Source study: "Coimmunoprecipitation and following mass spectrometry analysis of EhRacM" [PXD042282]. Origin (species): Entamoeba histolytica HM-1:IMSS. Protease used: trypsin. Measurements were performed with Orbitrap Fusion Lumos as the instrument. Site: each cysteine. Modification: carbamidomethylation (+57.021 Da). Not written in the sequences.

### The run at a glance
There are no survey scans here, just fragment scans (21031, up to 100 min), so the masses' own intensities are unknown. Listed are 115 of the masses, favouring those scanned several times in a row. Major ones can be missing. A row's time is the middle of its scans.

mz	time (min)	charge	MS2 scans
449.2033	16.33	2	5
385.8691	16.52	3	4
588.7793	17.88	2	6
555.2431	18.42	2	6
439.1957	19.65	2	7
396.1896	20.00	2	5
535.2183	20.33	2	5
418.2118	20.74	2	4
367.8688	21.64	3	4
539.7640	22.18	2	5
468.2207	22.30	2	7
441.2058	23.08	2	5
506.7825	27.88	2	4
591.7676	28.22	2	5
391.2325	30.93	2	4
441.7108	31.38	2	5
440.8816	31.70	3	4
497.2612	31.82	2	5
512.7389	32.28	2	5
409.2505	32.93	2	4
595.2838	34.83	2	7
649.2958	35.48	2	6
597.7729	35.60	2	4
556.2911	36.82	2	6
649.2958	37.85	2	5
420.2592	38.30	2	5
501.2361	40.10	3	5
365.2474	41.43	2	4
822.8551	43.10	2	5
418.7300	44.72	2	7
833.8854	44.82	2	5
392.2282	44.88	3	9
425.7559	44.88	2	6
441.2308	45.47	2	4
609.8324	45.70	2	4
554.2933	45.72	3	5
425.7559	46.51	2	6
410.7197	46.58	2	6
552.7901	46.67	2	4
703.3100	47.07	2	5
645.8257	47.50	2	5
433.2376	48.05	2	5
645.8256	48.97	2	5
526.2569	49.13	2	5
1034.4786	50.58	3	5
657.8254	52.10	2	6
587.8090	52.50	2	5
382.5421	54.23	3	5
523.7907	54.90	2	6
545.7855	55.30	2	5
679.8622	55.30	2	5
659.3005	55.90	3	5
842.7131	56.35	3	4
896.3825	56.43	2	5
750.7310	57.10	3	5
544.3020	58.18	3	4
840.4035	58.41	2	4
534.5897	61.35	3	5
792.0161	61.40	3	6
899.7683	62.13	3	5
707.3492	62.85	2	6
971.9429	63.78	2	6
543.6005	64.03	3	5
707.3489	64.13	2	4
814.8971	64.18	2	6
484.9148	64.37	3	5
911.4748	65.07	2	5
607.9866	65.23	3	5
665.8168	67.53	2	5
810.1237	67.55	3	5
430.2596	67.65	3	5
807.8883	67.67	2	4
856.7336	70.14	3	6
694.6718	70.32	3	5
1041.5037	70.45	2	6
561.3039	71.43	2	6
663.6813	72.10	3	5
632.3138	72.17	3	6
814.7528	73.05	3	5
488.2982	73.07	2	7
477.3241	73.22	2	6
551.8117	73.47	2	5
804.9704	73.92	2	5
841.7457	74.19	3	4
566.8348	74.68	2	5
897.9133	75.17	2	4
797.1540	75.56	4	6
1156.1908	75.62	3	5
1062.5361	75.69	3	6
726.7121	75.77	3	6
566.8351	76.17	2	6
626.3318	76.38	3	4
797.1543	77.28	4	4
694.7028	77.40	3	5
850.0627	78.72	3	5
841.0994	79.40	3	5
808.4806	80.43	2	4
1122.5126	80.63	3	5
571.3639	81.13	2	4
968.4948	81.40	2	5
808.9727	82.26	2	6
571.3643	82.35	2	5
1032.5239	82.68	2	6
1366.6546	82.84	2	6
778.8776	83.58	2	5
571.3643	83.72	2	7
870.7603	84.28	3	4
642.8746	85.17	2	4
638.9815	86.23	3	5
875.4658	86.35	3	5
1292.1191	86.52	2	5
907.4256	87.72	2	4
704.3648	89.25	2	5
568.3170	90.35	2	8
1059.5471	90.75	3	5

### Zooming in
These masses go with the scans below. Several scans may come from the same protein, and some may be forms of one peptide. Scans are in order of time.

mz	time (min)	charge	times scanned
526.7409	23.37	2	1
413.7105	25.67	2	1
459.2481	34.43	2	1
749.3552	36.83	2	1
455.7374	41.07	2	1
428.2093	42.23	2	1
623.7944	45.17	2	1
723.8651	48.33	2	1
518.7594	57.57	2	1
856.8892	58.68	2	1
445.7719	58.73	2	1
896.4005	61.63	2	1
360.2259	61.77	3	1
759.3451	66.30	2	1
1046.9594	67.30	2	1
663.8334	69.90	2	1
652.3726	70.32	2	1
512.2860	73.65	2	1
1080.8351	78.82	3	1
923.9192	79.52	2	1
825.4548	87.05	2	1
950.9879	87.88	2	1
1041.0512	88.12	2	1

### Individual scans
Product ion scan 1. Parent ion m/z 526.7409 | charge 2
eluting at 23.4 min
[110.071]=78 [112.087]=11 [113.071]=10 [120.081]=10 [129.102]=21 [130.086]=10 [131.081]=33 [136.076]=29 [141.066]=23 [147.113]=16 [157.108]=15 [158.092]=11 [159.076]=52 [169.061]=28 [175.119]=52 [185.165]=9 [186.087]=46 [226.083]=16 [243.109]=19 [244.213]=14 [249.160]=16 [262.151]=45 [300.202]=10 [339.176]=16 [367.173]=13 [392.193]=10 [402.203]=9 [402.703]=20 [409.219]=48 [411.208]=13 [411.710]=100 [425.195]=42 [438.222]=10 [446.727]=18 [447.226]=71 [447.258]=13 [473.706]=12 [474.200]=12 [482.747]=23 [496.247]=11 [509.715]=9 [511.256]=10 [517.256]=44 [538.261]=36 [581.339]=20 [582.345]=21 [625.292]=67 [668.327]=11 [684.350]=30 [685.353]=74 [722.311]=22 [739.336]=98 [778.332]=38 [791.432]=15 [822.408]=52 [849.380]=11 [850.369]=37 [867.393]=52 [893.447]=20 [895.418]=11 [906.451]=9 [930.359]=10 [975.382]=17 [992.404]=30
Shortlist:
1) ANQNSEFSR [99%]
Fragment matches: {"175.119": "y1", "262.151": "y2", "409.219": "y3", "538.261": "y4", "625.292": "y5", "739.336": "y6", "867.393": "y7", "186.087": "b2", "157.108": "y1-H2O", "392.193": "y3-NH3", "722.311": "y6-NH3", "849.380": "y7-H2O", "850.369": "y7-NH3", "425.195": "y7-H2O++", "169.061": "b2-NH3", "158.092": "a2", "112.087": "R-NH3 immonium", "120.081": "F immonium"}

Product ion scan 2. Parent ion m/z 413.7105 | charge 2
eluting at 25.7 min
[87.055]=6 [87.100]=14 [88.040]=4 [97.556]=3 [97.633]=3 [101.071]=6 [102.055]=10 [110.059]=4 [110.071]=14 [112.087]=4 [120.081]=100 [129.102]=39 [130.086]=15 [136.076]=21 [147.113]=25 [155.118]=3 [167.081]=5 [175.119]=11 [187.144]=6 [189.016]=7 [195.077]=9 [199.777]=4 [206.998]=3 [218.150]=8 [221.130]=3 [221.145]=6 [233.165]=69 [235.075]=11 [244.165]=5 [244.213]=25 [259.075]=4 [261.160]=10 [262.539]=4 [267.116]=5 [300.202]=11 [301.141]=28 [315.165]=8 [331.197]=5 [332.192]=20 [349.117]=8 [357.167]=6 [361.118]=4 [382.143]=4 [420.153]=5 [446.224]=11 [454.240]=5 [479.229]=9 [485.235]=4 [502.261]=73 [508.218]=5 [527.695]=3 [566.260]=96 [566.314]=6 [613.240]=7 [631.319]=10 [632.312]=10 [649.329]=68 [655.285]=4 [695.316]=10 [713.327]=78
Shortlist:
1) IFSM(ox)NAK [99%]
Fragment matches: {"147.113": "y1", "218.150": "y2", "332.192": "y3", "479.229": "y4", "566.260": "y5", "713.327": "y6", "357.167": "y6++", "261.160": "b2", "129.102": "y1-H2O", "130.086": "y1-NH3", "315.165": "y3-NH3", "502.261": "y5-CH4SO", "649.329": "y6-CH4SO", "695.316": "y6-H2O", "233.165": "a2", "235.075": "internal-SM(ox)", "349.117": "internal-SM(ox)N", "382.143": "internal-FSM(ox)", "420.153": "internal-SM(ox)NA", "87.055": "N immonium", "120.081": "F immonium"}

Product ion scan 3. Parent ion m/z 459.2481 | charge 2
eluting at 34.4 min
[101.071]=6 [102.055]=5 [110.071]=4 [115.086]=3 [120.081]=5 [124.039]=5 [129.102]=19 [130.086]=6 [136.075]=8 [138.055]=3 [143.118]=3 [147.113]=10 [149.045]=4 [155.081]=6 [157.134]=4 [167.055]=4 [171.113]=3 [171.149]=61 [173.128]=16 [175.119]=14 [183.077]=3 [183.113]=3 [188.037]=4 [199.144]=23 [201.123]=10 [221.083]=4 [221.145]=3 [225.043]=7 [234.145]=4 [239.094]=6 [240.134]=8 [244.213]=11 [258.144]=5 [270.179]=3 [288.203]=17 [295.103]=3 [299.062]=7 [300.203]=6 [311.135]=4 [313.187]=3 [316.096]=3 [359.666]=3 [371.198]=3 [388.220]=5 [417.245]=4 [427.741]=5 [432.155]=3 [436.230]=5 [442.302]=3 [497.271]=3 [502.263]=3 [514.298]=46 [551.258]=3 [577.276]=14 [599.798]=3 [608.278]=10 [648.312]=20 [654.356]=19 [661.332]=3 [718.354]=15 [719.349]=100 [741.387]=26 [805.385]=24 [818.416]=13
Shortlist:
1) VVAACELR [99%]
Fragment matches: {"175.119": "y1", "288.203": "y2", "417.245": "y3", "577.276": "y4", "648.312": "y5", "719.349": "y6", "818.416": "y7", "199.144": "b2", "270.179": "b3", "171.149": "a2", "143.118": "internal-VA-CO", "171.113": "internal-VA", "432.155": "internal-AACE", "102.055": "E immonium"}
Further peaks fit a co-eluting peptide: LSGM(ox)PELR, 2+, precursor 459.74. Ions: b2 201.123, b3 258.144, y4 514.298, y5 661.332, y6 718.354, y7 805.385

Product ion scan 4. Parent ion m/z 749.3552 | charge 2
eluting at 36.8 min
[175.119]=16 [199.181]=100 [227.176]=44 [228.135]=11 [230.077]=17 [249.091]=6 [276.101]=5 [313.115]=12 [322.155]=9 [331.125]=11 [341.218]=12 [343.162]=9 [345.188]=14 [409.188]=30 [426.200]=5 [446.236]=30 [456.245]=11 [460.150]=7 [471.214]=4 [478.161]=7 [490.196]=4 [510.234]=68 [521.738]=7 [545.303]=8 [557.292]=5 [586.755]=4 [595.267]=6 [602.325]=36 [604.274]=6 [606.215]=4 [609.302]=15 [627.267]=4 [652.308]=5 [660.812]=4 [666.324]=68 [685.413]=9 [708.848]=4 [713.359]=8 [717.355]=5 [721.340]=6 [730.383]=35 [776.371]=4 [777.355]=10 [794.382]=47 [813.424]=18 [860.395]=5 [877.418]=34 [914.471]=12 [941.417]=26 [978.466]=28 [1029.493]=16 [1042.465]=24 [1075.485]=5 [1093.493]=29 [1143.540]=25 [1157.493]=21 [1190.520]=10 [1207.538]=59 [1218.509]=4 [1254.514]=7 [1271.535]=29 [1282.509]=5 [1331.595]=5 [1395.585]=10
Shortlist:
1) LLNDTM(ox)QGVTSM(ox)R [99%]
Fragment matches: {"175.119": "y1", "322.155": "y2", "409.188": "y3", "510.234": "y4", "609.302": "y5", "666.324": "y6", "794.382": "y7", "941.417": "y8", "471.214": "y8++", "1042.465": "y9", "521.738": "y9++", "1157.493": "y10", "1271.535": "y11", "227.176": "b2", "341.218": "b3", "456.245": "b4", "557.292": "b5", "345.188": "y3-CH4SO", "446.236": "y4-CH4SO", "545.303": "y5-CH4SO", "602.325": "y6-CH4SO", "730.383": "y7-CH4SO", "776.371": "y7-H2O", "777.355": "y7-NH3", "877.418": "y8-CH4SO", "978.466": "y9-CH4SO", "1093.493": "y10-CH4SO", "1207.538": "y11-CH4SO", "1254.514": "y11-NH3", "627.267": "y11-H2O++", "199.181": "a2", "717.355": "p-CH4SO++", "228.135": "internal-LN", "230.077": "internal-ND", "249.091": "internal-TM(ox)", "276.101": "internal-M(ox)Q", "313.115": "internal-NDT-H2O", "331.125": "internal-NDT", "343.162": "internal-LND", "478.161": "internal-NDTM(ox)"}

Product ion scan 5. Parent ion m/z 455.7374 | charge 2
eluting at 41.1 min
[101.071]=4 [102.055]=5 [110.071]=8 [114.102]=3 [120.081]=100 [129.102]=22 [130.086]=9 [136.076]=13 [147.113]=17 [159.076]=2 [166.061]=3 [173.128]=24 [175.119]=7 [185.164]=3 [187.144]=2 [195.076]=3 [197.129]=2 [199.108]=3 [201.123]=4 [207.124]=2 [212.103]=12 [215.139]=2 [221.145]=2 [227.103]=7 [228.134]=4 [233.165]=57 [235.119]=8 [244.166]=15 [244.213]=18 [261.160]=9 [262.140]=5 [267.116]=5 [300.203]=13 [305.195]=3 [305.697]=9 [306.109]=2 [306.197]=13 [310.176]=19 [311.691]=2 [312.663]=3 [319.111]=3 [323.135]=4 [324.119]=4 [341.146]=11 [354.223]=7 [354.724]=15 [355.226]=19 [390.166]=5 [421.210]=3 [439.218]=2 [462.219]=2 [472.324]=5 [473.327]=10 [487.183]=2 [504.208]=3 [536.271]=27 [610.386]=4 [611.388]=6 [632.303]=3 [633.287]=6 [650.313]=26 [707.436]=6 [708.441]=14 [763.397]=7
Shortlist:
1) FINPEYK [99%]
Fragment matches: {"147.113": "y1", "310.176": "y2", "439.218": "y3", "536.271": "y4", "650.313": "y5", "763.397": "y6", "261.160": "b2", "129.102": "y1-H2O", "130.086": "y1-NH3", "421.210": "y3-H2O", "632.303": "y5-H2O", "633.287": "y5-NH3", "233.165": "a2", "199.108": "internal-PE-CO", "212.103": "internal-NP", "227.103": "internal-PE", "228.134": "internal-IN", "323.135": "internal-NPE-H2O", "341.146": "internal-NPE", "390.166": "internal-PEY", "504.208": "internal-NPEY", "102.055": "E immonium", "120.081": "F immonium", "136.076": "Y immonium"}

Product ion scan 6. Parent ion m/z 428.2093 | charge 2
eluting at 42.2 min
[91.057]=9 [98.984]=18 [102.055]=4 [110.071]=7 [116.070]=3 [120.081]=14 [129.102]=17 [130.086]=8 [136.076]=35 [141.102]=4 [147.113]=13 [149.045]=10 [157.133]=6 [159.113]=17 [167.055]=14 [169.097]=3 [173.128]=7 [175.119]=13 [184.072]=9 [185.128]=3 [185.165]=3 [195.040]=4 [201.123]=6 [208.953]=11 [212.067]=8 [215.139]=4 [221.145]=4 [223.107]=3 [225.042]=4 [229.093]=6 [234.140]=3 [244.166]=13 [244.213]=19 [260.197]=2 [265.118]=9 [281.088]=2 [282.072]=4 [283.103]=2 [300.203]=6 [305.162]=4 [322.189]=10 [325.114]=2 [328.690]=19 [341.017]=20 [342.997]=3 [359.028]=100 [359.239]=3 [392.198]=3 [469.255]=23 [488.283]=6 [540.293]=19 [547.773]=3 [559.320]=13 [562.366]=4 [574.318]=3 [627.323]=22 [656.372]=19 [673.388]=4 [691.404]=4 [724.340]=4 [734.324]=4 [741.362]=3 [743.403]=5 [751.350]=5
Shortlist:
1) NNSAFFR [99%]
Fragment matches: {"175.119": "y1", "322.189": "y2", "469.255": "y3", "540.293": "y4", "627.323": "y5", "741.362": "y6", "229.093": "b2", "305.162": "y2-NH3", "724.340": "y6-NH3", "212.067": "b2-NH3", "120.081": "F immonium"}

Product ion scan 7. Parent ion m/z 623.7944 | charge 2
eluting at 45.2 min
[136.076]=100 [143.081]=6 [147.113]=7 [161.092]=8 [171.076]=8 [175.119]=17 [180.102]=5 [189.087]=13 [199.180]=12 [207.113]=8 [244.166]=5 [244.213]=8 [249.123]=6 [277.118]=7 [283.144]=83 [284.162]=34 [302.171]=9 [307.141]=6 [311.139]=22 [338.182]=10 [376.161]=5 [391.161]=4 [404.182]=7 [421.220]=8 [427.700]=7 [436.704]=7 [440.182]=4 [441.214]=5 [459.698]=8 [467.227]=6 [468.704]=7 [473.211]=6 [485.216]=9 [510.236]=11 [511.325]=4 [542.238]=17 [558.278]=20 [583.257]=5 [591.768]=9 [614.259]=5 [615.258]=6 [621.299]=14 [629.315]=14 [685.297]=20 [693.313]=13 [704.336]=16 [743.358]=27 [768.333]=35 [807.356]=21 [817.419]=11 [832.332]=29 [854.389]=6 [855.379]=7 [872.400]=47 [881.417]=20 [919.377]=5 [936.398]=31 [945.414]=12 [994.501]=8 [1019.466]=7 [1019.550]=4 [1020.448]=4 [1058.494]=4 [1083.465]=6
Shortlist:
1) STLIM(ox)AM(ox)YER [99%]
Fragment matches: {"175.119": "y1", "467.227": "y3", "614.259": "y4", "685.297": "y5", "832.332": "y6", "945.414": "y7", "473.211": "y7++", "1058.494": "y8", "189.087": "b2", "302.171": "b3", "621.299": "y5-CH4SO", "768.333": "y6-CH4SO", "881.417": "y7-CH4SO", "441.214": "y7-CH4SO++", "994.501": "y8-CH4SO", "171.076": "b2-H2O", "284.162": "b3-H2O", "161.092": "a2", "136.076": "Y immonium"}

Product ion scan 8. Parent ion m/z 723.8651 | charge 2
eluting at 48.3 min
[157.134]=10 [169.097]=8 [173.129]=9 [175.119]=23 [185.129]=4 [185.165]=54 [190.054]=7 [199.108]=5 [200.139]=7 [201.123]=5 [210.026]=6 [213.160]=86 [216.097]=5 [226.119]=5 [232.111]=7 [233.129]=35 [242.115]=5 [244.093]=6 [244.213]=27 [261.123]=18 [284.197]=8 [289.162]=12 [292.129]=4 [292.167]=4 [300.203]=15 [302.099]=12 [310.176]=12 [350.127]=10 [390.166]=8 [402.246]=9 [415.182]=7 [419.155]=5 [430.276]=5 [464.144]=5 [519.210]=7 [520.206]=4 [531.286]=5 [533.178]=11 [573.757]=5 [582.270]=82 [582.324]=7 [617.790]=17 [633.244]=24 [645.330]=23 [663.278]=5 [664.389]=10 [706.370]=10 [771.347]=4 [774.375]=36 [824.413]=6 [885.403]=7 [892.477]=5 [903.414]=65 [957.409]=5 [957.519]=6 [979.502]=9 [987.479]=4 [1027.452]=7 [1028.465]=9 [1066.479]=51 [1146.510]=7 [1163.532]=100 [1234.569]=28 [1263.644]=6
Shortlist:
1) VLAPYEENEINR [99%]
Fragment matches: {"175.119": "y1", "289.162": "y2", "402.246": "y3", "531.286": "y4", "645.330": "y5", "774.375": "y6", "903.414": "y7", "1066.479": "y8", "1163.532": "y9", "582.270": "y9++", "1234.569": "y10", "617.790": "y10++", "213.160": "b2", "284.197": "b3", "885.403": "y7-H2O", "1146.510": "y9-NH3", "573.757": "y9-NH3++", "1028.465": "b9-NH3", "185.165": "a2", "157.134": "internal-LA-CO", "169.097": "internal-AP", "185.129": "internal-LA", "216.097": "internal-EN-CO", "233.129": "internal-PY-CO", "244.093": "internal-EN", "261.123": "internal-PY", "390.166": "internal-PYE", "519.210": "internal-PYEE"}

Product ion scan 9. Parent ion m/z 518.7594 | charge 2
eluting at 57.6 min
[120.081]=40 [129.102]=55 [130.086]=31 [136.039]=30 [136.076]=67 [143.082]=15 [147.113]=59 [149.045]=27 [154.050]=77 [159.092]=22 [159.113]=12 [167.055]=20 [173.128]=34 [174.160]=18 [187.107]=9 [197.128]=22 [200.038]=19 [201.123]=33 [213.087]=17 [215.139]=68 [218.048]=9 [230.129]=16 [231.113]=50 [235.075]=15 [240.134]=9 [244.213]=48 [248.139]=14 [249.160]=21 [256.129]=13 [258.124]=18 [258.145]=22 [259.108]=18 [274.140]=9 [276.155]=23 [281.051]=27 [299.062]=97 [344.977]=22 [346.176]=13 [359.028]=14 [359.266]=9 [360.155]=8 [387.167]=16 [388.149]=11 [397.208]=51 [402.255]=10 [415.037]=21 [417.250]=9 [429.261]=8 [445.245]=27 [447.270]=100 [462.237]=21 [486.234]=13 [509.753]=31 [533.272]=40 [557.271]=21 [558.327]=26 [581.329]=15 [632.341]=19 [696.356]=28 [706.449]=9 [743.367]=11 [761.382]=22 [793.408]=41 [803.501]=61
Shortlist:
1) QFEVAWEK [99%]
Fragment matches: {"147.113": "y1", "276.155": "y2", "462.237": "y3", "533.272": "y4", "632.341": "y5", "761.382": "y6", "129.102": "y1-H2O", "130.086": "y1-NH3", "258.145": "y2-H2O", "743.367": "y6-H2O", "258.124": "b2-H2O", "259.108": "b2-NH3", "387.167": "b3-H2O", "388.149": "b3-NH3", "486.234": "b4-H2O", "557.271": "b5-H2O", "248.139": "a2", "509.753": "p-H2O++", "120.081": "F immonium", "159.092": "W immonium"}

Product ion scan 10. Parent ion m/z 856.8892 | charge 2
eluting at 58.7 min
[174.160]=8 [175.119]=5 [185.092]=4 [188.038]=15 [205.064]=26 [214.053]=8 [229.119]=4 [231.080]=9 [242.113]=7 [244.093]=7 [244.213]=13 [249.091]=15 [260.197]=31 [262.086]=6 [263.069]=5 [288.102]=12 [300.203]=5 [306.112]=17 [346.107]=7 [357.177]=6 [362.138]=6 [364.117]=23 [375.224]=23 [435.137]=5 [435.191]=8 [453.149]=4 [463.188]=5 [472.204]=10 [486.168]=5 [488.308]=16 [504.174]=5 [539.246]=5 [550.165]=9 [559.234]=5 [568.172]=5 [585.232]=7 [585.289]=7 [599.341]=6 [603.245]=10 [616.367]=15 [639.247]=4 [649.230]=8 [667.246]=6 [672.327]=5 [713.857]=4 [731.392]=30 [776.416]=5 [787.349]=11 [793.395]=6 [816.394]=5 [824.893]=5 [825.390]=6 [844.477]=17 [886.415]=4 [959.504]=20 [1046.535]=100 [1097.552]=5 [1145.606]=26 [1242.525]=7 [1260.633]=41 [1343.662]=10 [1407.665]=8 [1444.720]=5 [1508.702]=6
Shortlist:
1) GM(ox)TM(ox)DVSDIDQLDIK [99%]
Fragment matches: {"260.197": "y2", "375.224": "y3", "488.308": "y4", "616.367": "y5", "731.392": "y6", "844.477": "y7", "959.504": "y8", "1046.535": "y9", "1145.606": "y10", "1260.633": "y11", "1407.665": "y12", "1508.702": "y13", "205.064": "b2", "306.112": "b3", "453.149": "b4", "568.172": "b5", "667.246": "b6", "599.341": "y5-NH3", "1343.662": "y12-CH4SO", "1444.720": "y13-CH4SO", "242.113": "b3-CH4SO", "288.102": "b3-H2O", "435.137": "b4-H2O", "504.174": "b5-CH4SO", "550.165": "b5-H2O", "603.245": "b6-CH4SO", "649.230": "b6-H2O", "639.247": "a6", "824.893": "p-CH4SO++", "229.119": "internal-DI", "231.080": "internal-M(ox)T-H2O", "244.093": "internal-DQ", "249.091": "internal-M(ox)T", "263.069": "internal-M(ox)D", "346.107": "internal-TM(ox)D-H2O", "357.177": "internal-IDQ", "362.138": "internal-M(ox)DV", "364.117": "internal-TM(ox)D", "463.188": "internal-TM(ox)DV", "472.204": "internal-DIDQ", "825.390": "p-CH4SO++ isotope"}

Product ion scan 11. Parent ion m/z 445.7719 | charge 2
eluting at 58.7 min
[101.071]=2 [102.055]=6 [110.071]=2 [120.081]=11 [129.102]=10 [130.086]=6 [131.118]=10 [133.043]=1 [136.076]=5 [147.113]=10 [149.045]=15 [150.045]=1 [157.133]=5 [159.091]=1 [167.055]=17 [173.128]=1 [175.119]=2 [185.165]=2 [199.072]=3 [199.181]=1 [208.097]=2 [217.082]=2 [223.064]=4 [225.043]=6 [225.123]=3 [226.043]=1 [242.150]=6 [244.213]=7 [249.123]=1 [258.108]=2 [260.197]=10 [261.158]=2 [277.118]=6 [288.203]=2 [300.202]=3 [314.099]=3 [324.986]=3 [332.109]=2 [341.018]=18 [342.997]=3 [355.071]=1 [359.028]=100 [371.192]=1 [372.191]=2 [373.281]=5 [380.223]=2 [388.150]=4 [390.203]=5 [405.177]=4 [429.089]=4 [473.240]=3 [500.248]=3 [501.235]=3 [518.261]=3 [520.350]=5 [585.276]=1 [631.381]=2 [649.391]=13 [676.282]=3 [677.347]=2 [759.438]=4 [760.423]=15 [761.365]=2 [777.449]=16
Shortlist:
1) IQEFLLK [99%]
Fragment matches: {"147.113": "y1", "260.197": "y2", "373.281": "y3", "520.350": "y4", "649.391": "y5", "777.449": "y6", "242.150": "b2", "371.192": "b3", "518.261": "b4", "129.102": "y1-H2O", "130.086": "y1-NH3", "631.381": "y5-H2O", "759.438": "y6-H2O", "760.423": "y6-NH3", "380.223": "y6-H2O++", "225.123": "b2-NH3", "500.248": "b4-H2O", "501.235": "b4-NH3", "372.191": "internal-EFL-H2O", "390.203": "internal-EFL", "405.177": "internal-QEF", "101.071": "Q immonium", "102.055": "E immonium", "120.081": "F immonium"}

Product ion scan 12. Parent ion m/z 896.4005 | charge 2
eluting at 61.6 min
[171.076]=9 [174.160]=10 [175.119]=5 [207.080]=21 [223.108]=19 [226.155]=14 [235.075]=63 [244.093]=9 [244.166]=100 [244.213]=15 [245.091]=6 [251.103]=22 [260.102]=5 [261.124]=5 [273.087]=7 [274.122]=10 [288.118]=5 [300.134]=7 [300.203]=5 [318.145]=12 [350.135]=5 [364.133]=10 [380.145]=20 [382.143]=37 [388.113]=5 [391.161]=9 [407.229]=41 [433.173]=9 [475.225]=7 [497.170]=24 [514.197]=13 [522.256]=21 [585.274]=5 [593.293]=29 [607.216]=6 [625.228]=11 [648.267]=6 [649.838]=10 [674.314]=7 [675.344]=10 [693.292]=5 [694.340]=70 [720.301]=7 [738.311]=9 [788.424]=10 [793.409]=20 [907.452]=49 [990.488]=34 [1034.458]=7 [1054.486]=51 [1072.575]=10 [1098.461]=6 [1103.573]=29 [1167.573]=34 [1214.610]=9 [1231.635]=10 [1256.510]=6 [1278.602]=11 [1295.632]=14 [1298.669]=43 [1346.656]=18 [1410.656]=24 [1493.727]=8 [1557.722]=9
Shortlist:
1) M(ox)SFDQLM(ox)NVTADYPK [99%]
Fragment matches: {"244.166": "y2", "407.229": "y3", "522.256": "y4", "593.293": "y5", "694.340": "y6", "793.409": "y7", "907.452": "y8", "1054.486": "y9", "1167.573": "y10", "1295.632": "y11", "1410.656": "y12", "1557.722": "y13", "235.075": "b2", "382.143": "b3", "497.170": "b4", "625.228": "b5", "738.311": "b6", "1098.461": "b9", "226.155": "y2-H2O", "990.488": "y9-CH4SO", "1103.573": "y10-CH4SO", "1231.635": "y11-CH4SO", "1278.602": "y11-NH3", "1346.656": "y12-CH4SO", "1493.727": "y13-CH4SO", "171.076": "b2-CH4SO", "318.145": "b3-CH4SO", "364.133": "b3-H2O", "433.173": "b4-CH4SO", "607.216": "b5-H2O", "674.314": "b6-CH4SO", "720.301": "b6-H2O", "1034.458": "b9-CH4SO", "207.080": "a2", "244.093": "internal-DQ", "261.124": "internal-YP", "288.118": "internal-TAD", "350.135": "internal-SFD", "391.161": "internal-FDQ"}

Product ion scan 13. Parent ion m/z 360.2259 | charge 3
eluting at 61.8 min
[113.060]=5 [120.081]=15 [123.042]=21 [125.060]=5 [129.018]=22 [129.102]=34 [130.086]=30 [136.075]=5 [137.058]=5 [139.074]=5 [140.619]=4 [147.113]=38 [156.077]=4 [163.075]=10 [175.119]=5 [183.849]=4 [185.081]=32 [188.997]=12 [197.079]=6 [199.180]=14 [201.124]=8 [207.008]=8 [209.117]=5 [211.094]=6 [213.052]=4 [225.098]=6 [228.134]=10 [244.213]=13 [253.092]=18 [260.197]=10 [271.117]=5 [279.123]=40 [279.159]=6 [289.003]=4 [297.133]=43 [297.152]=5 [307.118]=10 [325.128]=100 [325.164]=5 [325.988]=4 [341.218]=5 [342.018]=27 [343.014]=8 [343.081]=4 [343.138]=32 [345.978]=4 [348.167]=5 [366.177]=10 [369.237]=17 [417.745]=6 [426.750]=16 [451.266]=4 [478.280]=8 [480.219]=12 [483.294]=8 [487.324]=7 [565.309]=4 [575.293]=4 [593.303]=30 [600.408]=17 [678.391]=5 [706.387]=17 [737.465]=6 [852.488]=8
Shortlist:
1) LLDHLNLLK [99%]
Fragment matches: {"147.113": "y1", "260.197": "y2", "487.324": "y4", "600.408": "y5", "737.465": "y6", "369.237": "y6++", "852.488": "y7", "426.750": "y7++", "483.294": "y8++", "706.387": "b6", "129.102": "y1-H2O", "130.086": "y1-NH3", "417.745": "y7-H2O++", "199.180": "a2", "678.391": "a6", "341.218": "internal-LNL", "366.177": "internal-LDH", "478.280": "internal-HLNL", "480.219": "internal-DHLN"}

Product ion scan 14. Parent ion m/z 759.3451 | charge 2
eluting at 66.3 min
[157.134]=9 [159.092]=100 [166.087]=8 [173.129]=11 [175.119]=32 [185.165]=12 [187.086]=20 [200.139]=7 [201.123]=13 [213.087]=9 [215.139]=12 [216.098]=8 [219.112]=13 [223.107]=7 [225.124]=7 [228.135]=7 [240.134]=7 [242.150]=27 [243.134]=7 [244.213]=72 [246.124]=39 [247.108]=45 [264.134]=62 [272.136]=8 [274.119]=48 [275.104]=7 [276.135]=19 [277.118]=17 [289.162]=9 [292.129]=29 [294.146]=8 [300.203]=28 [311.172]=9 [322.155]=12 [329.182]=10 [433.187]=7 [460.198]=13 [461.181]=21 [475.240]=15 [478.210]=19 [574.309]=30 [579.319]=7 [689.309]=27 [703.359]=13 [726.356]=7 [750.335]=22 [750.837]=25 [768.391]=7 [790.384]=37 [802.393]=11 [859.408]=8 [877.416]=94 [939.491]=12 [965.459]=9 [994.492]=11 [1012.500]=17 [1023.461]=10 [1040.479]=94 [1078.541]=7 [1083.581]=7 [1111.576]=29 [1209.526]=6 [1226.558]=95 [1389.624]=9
Shortlist:
1) QYWYSSEVWNR [99%]
Fragment matches: {"175.119": "y1", "289.162": "y2", "475.240": "y3", "574.309": "y4", "703.359": "y5", "790.384": "y6", "877.416": "y7", "1040.479": "y8", "1226.558": "y9", "1389.624": "y10", "292.129": "b2", "478.210": "b3", "272.136": "y2-NH3", "859.408": "y7-H2O", "1023.461": "y8-NH3", "1209.526": "y9-NH3", "274.119": "b2-H2O", "275.104": "b2-NH3", "460.198": "b3-H2O", "461.181": "b3-NH3", "264.134": "a2", "750.335": "p-H2O++", "750.837": "p-NH3++", "159.092": "W immonium"}

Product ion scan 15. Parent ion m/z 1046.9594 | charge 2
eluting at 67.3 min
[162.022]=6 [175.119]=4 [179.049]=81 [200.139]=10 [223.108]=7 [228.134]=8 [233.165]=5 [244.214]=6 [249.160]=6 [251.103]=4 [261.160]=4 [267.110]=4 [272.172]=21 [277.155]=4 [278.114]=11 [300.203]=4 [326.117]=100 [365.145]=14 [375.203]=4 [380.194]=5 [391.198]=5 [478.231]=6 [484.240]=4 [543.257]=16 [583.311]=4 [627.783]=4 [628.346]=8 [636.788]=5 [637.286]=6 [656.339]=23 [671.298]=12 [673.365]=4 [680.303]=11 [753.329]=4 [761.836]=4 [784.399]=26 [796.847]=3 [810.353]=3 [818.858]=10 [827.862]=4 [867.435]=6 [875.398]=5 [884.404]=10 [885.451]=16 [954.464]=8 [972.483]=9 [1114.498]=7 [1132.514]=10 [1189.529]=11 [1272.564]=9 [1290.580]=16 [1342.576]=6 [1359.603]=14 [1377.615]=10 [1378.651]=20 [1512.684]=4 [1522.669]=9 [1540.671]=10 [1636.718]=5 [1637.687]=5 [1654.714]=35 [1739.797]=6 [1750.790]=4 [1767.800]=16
Shortlist:
1) YIEHLQTSCGTSYNIFC [99%]
Fragment matches: {"179.049": "y1", "326.117": "y2", "277.155": "b2", "543.257": "b4", "656.339": "b5", "784.399": "b6", "885.451": "b7", "972.483": "b8", "1132.514": "b9", "1189.529": "b10", "1290.580": "b11", "1377.615": "b12", "1540.671": "b13", "1654.714": "b14", "827.862": "b14++", "1767.800": "b15", "884.404": "b15++", "867.435": "b7-H2O", "954.464": "b8-H2O", "478.231": "b8-NH3++", "1114.498": "b9-H2O", "1272.564": "b11-H2O", "636.788": "b11-H2O++", "637.286": "b11-NH3++", "1359.603": "b12-H2O", "680.303": "b12-H2O++", "1522.669": "b13-H2O", "761.836": "b13-H2O++", "1636.718": "b14-H2O", "1637.687": "b14-NH3", "818.858": "b14-H2O++", "875.398": "b15-H2O++", "249.160": "a2", "628.346": "a5", "1512.684": "a13", "1739.797": "a15", "200.139": "internal-NI-CO", "223.108": "internal-SY-CO", "228.134": "internal-NI", "233.165": "internal-IF-CO", "251.103": "internal-SY", "261.160": "internal-IF", "267.110": "internal-EH", "278.114": "internal-YN", "365.145": "internal-SYN", "375.203": "internal-NIF", "380.194": "internal-IEH", "391.198": "internal-YNI"}

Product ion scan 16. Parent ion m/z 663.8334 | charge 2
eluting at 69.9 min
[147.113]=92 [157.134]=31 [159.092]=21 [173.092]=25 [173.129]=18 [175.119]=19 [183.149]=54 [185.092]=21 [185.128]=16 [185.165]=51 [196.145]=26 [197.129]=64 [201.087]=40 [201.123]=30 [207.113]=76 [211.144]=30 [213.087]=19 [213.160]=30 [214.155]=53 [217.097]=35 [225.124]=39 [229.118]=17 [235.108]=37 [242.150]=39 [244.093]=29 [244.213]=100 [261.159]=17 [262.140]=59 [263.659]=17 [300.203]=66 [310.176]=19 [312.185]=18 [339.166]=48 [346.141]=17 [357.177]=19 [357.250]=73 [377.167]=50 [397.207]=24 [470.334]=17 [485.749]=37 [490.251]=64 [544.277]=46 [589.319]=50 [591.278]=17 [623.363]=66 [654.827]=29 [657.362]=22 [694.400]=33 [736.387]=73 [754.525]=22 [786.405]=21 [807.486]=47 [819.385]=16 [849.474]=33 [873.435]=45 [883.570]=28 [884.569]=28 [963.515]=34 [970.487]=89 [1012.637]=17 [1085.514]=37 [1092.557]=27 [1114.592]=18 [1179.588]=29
Shortlist:
1) FSENLFVIDDK [99%]
Fragment matches: {"147.113": "y1", "262.140": "y2", "377.167": "y3", "490.251": "y4", "589.319": "y5", "736.387": "y6", "849.474": "y7", "963.515": "y8", "1092.557": "y9", "1179.588": "y10", "235.108": "b2", "591.278": "b5", "217.097": "b2-H2O", "346.141": "b3-H2O", "207.113": "a2", "654.827": "p-H2O++", "339.166": "internal-ENL-H2O", "357.177": "internal-ENL"}

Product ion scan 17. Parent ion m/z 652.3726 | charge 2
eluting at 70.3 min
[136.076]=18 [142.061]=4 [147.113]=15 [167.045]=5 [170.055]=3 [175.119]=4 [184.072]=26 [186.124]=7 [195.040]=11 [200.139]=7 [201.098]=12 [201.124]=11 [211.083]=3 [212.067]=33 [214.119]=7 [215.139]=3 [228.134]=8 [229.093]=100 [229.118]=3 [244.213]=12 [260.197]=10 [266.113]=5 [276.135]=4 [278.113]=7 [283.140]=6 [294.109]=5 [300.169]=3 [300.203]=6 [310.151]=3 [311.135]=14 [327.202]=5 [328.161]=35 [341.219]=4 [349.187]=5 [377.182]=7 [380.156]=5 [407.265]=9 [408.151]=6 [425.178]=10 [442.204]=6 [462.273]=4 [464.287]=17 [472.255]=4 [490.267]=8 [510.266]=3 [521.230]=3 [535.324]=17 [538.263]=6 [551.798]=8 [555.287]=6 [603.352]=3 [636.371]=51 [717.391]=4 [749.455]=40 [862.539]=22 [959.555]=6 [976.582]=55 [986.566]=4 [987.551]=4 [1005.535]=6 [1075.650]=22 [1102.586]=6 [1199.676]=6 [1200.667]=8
Shortlist:
1) NNVNLITAGFIK [99%]
Fragment matches: {"147.113": "y1", "260.197": "y2", "407.265": "y3", "464.287": "y4", "535.324": "y5", "636.371": "y6", "749.455": "y7", "862.539": "y8", "976.582": "y9", "1075.650": "y10", "229.093": "b2", "328.161": "b3", "442.204": "b4", "555.287": "b5", "959.555": "y9-NH3", "211.083": "b2-H2O", "212.067": "b2-NH3", "310.151": "b3-H2O", "311.135": "b3-NH3", "425.178": "b4-NH3", "538.263": "b5-NH3", "201.098": "a2", "300.169": "a3", "186.124": "internal-NV-CO", "200.139": "internal-NL-CO", "214.119": "internal-NV", "215.139": "internal-IT", "228.134": "internal-NL", "276.135": "internal-AGF", "327.202": "internal-VNL", "341.219": "internal-NLI", "377.182": "internal-TAGF"}

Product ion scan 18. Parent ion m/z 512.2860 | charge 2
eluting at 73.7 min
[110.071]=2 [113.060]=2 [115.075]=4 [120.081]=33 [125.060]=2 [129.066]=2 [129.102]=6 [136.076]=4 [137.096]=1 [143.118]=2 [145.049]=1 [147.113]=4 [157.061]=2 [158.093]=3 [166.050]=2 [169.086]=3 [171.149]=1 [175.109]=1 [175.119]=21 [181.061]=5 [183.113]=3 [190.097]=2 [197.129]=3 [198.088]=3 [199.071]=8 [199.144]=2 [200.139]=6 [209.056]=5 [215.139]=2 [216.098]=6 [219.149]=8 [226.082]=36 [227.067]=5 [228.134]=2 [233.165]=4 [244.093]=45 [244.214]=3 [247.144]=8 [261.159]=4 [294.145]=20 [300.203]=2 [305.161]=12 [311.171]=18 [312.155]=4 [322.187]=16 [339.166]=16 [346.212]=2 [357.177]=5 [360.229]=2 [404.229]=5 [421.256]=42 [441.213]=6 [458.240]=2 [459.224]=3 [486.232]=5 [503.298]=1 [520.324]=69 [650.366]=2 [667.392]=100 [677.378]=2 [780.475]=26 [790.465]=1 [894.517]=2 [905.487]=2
Shortlist:
1) ENIFVVFR [99%]
Fragment matches: {"175.119": "y1", "322.187": "y2", "421.256": "y3", "520.324": "y4", "667.392": "y5", "780.475": "y6", "894.517": "y7", "244.093": "b2", "357.177": "b3", "158.093": "y1-NH3", "305.161": "y2-NH3", "404.229": "y3-NH3", "503.298": "y4-NH3", "650.366": "y5-NH3", "226.082": "b2-H2O", "227.067": "b2-NH3", "339.166": "b3-H2O", "486.232": "b4-H2O", "216.098": "a2", "171.149": "internal-VV-CO", "199.144": "internal-VV", "200.139": "internal-NI-CO", "219.149": "internal-FV-CO", "228.134": "internal-NI", "233.165": "internal-IF-CO", "247.144": "internal-FV", "261.159": "internal-IF", "346.212": "internal-FVV", "360.229": "internal-IFV", "120.081": "F immonium"}

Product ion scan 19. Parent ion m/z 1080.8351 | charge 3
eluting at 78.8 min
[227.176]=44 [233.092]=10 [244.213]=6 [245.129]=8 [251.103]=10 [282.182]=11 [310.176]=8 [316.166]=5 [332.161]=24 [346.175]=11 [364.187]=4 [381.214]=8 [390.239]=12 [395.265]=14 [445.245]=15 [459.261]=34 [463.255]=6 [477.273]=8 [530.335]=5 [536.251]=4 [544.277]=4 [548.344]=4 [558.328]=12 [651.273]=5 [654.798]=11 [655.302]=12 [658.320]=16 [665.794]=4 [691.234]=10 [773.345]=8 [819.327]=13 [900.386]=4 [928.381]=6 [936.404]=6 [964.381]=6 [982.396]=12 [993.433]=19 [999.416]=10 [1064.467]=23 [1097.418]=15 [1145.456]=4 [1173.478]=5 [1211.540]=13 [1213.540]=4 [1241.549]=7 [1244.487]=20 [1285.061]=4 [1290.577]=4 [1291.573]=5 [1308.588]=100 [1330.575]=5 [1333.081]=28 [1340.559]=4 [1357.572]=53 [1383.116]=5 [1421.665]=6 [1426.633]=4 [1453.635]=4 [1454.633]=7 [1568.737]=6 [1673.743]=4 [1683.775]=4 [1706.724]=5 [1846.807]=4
Shortlist:
1) LIYSVPSGSCSDKYDFIPFAGYDNYAYK [99%]
Fragment matches: {"310.176": "y2", "381.214": "y3", "544.277": "y4", "658.320": "y5", "773.345": "y6", "936.404": "y7", "993.433": "y8", "1064.467": "y9", "1211.540": "y10", "1308.588": "y11", "654.798": "y11++", "1421.665": "y12", "1568.737": "y13", "1683.775": "y14", "1333.081": "y23++", "227.176": "b2", "390.239": "b3", "477.273": "b4", "364.187": "y3-NH3", "1290.577": "y11-H2O", "1291.573": "y11-NH3", "459.261": "b4-H2O", "558.328": "b5-H2O", "233.092": "internal-YS-H2O", "245.129": "internal-PF", "251.103": "internal-YS", "316.166": "internal-PFA", "463.255": "internal-IYSV", "536.251": "internal-PFAGY", "651.273": "internal-PFAGYD", "655.302": "y11++ isotope"}

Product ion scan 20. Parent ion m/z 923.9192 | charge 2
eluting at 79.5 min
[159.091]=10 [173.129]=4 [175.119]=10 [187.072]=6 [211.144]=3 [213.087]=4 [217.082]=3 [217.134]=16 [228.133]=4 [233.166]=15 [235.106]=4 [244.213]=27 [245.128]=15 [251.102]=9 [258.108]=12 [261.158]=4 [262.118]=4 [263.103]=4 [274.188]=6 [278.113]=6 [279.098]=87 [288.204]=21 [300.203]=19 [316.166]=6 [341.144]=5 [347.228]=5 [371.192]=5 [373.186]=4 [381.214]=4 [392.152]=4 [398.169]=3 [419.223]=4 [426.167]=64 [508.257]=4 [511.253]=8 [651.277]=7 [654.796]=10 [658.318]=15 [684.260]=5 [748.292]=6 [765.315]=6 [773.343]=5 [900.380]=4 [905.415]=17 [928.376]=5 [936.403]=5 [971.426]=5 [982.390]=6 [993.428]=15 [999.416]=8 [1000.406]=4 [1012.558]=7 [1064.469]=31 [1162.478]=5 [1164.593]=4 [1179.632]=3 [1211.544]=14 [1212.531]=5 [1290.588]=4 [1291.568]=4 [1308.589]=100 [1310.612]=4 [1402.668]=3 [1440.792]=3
Compared with scan 19, the neutral mass is about 1393.66 Da lighter. The peaks in common include scan 19's y5, y6, y7, y8, y9, y10, y11 and y11++.
Shortlist:
1) YDFIPFAGYDNYAYK [99%]
Fragment matches: {"381.214": "y3", "658.318": "y5", "773.343": "y6", "936.403": "y7", "993.428": "y8", "1064.469": "y9", "1211.544": "y10", "1308.589": "y11", "654.796": "y11++", "279.098": "b2", "426.167": "b3", "1290.588": "y11-H2O", "1291.568": "y11-NH3", "251.102": "a2", "398.169": "a3", "211.144": "internal-IP", "217.134": "internal-PF-CO", "233.166": "internal-FI-CO", "235.106": "internal-YA", "245.128": "internal-PF", "261.158": "internal-FI", "263.103": "internal-DF", "278.113": "internal-NY", "316.166": "internal-PFA", "373.186": "internal-PFAG", "651.277": "internal-PFAGYD"}

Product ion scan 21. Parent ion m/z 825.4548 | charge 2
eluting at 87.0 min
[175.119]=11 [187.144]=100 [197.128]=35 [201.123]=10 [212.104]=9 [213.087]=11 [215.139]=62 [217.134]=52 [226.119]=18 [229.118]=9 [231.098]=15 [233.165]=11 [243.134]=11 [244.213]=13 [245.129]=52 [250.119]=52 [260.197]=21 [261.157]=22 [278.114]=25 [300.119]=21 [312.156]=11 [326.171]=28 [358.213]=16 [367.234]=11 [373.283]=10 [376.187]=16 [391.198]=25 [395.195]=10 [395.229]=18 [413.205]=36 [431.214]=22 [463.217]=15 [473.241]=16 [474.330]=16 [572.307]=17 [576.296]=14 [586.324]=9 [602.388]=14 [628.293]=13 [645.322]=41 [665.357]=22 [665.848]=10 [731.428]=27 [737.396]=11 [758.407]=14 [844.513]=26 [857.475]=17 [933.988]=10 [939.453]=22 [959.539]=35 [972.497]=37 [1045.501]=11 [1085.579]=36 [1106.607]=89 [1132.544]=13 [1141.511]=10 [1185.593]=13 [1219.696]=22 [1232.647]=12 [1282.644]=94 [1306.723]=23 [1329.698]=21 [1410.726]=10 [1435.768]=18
Shortlist:
1) LTESIFDLEQTLLK [99%]
Fragment matches: {"260.197": "y2", "373.283": "y3", "474.330": "y4", "602.388": "y5", "731.428": "y6", "844.513": "y7", "959.539": "y8", "1106.607": "y9", "1219.696": "y10", "1306.723": "y11", "1435.768": "y12", "215.139": "b2", "431.214": "b4", "197.128": "b2-H2O", "326.171": "b3-H2O", "413.205": "b4-H2O", "187.144": "a2", "376.187": "internal-IFD", "463.217": "internal-SIFD"}
Further peaks fit a co-eluting peptide: NYLAFIETLKPFVSDTYQVAR, 3+, precursor 825.77. Ions: y1 175.119, b2 278.114, b3 391.198, y6 737.396, y8 939.453, y10 1185.593, y11 1282.644

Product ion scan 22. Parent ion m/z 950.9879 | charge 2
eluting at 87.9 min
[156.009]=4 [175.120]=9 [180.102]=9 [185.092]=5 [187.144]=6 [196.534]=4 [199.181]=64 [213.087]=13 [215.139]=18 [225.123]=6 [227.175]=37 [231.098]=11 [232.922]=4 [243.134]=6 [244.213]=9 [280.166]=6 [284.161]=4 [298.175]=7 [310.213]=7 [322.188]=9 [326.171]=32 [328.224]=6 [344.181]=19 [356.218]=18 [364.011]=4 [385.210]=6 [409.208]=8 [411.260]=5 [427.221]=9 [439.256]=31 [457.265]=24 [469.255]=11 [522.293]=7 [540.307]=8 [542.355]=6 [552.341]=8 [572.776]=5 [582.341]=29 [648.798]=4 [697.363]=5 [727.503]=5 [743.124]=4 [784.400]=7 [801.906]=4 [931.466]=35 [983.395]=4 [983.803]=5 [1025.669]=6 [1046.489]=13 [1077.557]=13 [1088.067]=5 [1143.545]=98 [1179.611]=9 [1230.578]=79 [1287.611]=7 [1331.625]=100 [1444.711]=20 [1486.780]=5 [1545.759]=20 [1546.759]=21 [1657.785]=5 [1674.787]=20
Shortlist:
1) IIETLTSPDFSDLFFR [99%]
Fragment matches: {"175.120": "y1", "322.188": "y2", "469.255": "y3", "582.341": "y4", "697.363": "y5", "784.400": "y6", "931.466": "y7", "1046.489": "y8", "1143.545": "y9", "1230.578": "y10", "1331.625": "y11", "1444.711": "y12", "1545.759": "y13", "1674.787": "y14", "227.175": "b2", "356.218": "b3", "457.265": "b4", "1657.785": "y14-NH3", "439.256": "b4-H2O", "552.341": "b5-H2O", "199.181": "a2", "328.224": "a3", "185.092": "internal-SP", "187.144": "internal-TL-CO", "213.087": "internal-PD", "215.139": "internal-TL", "225.123": "internal-IE-H2O", "231.098": "internal-ET", "243.134": "internal-IE", "326.171": "internal-IET-H2O", "344.181": "internal-IET", "1546.759": "y13 isotope"}

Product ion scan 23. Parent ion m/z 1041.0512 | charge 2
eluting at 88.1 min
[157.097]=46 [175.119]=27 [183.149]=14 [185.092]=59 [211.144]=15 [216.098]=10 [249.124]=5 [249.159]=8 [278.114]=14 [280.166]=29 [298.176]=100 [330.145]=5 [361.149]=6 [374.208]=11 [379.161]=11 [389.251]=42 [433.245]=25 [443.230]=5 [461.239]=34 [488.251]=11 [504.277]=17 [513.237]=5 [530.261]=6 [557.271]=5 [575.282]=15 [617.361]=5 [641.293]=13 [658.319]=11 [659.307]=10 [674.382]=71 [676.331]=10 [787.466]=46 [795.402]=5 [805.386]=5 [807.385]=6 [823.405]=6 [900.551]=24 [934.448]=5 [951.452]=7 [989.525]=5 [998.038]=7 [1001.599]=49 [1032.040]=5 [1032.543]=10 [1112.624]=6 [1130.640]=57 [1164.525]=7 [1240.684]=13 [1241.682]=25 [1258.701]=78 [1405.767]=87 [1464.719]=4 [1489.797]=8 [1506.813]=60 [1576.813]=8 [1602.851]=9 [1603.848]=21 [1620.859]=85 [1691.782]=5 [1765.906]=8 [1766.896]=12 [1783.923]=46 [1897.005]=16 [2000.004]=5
Shortlist:
1) SPLYNTFQETLLGLDTIR [99%]
Fragment matches: {"175.119": "y1", "389.251": "y3", "504.277": "y4", "617.361": "y5", "674.382": "y6", "787.466": "y7", "900.551": "y8", "1001.599": "y9", "1130.640": "y10", "1258.701": "y11", "1405.767": "y12", "1506.813": "y13", "1620.859": "y14", "1783.923": "y15", "1897.005": "y16", "185.092": "b2", "298.176": "b3", "461.239": "b4", "575.282": "b5", "676.331": "b6", "823.405": "b7", "951.452": "b8", "1112.624": "y10-H2O", "1240.684": "y11-H2O", "1241.682": "y11-NH3", "1489.797": "y13-NH3", "1602.851": "y14-H2O", "1765.906": "y15-H2O", "1766.896": "y15-NH3", "280.166": "b3-H2O", "443.230": "b4-H2O", "557.271": "b5-H2O", "658.319": "b6-H2O", "659.307": "b6-NH3", "805.386": "b7-H2O", "1164.525": "b10-NH3", "157.097": "a2", "433.245": "a4", "795.402": "a7", "1032.040": "p-H2O++", "1032.543": "p-NH3++", "183.149": "internal-PL-CO", "211.144": "internal-PL", "216.098": "internal-NT", "249.124": "internal-TF", "278.114": "internal-YN", "361.149": "internal-YNT-H2O", "374.208": "internal-PLY", "379.161": "internal-YNT", "488.251": "internal-PLYN"}

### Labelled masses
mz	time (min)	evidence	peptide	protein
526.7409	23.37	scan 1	ANQNSEFSR	Multidrug resistance protein, putative (C4M0V2)
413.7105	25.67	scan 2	IFSM(ox)NAK	Multidrug resistance protein, putative (C4M0V2)
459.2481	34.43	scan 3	VVAACELR	Multidrug resistance protein, putative (C4M0V2)
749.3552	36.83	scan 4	LLNDTM(ox)QGVTSM(ox)R	Multidrug resistance protein, putative (C4M0V2)
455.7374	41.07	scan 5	FINPEYK	Multidrug resistance protein, putative (C4M0V2)
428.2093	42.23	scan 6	NNSAFFR	Multidrug resistance protein, putative (C4M0V2)
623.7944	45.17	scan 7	STLIM(ox)AM(ox)YER	Multidrug resistance protein, putative (C4M0V2)
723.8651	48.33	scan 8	VLAPYEENEINR	Uncharacterized protein (C4M4V0)
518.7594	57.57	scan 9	QFEVAWEK	Multidrug resistance protein, putative (C4M0V2)
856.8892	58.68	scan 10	GM(ox)TM(ox)DVSDIDQLDIK	Multidrug resistance protein, putative (C4M0V2)
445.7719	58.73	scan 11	IQEFLLK	Multidrug resistance protein, putative (C4M0V2)
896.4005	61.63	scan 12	M(ox)SFDQLM(ox)NVTADYPK	N-acetylmuraminidase (C4LXS4)
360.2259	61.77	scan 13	LLDHLNLLK	Uncharacterized protein (C4M4V0)
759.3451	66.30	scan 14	QYWYSSEVWNR	N-acetylmuraminidase (C4LXS4)
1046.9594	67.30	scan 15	YIEHLQTSCGTSYNIFC	N-acetylmuraminidase (C4LXS4)
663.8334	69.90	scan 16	FSENLFVIDDK	Multidrug resistance protein, putative (C4M0V2)
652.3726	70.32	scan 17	NNVNLITAGFIK	N-acetylmuraminidase (C4LXS4)
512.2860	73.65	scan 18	ENIFVVFR	N-acetylmuraminidase (C4LXS4)
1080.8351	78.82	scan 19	LIYSVPSGSCSDKYDFIPFAGYDNYAYK	N-acetylmuraminidase (C4LXS4)
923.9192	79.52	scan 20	YDFIPFAGYDNYAYK	N-acetylmuraminidase (C4LXS4)
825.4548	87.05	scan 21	LTESIFDLEQTLLK	Uncharacterized protein (C4M4V0)
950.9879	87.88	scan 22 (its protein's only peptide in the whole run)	IIETLTSPDFSDLFFR	Ras guanine nucleotide exchange factor, putative (C4M6V3) (rests on one peptide)
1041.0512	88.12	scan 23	SPLYNTFQETLLGLDTIR	Multidrug resistance protein, putative (C4M0V2)

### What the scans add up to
- Scans 1, 2, 3, 4, 5, 6, 7, 9, 10, 11, 16 and 23: 12 peptides of Multidrug resistance protein, putative (EHI_100320, C4M0V2). These scans cover residues 214-220, 319-333, 342-349, 466-482, 673-685, 687-693, 815-822, 930-938, 1029-1035, 1103-1113 and 1176-1193 of its 1600 residues.
- Scans 8, 13 and 21: 3 peptides of Uncharacterized protein (EHI_193460, C4M4V0). These scans cover residues 86-97, 432-440 and 458-471 of its 487 residues.
- Scans 12, 14, 15, 17, 18, 19 and 20: 7 peptides of N-acetylmuraminidase (EHI_014400, C4LXS4). These scans cover residues 59-78, 112-137 and 166-210 of its 210 residues.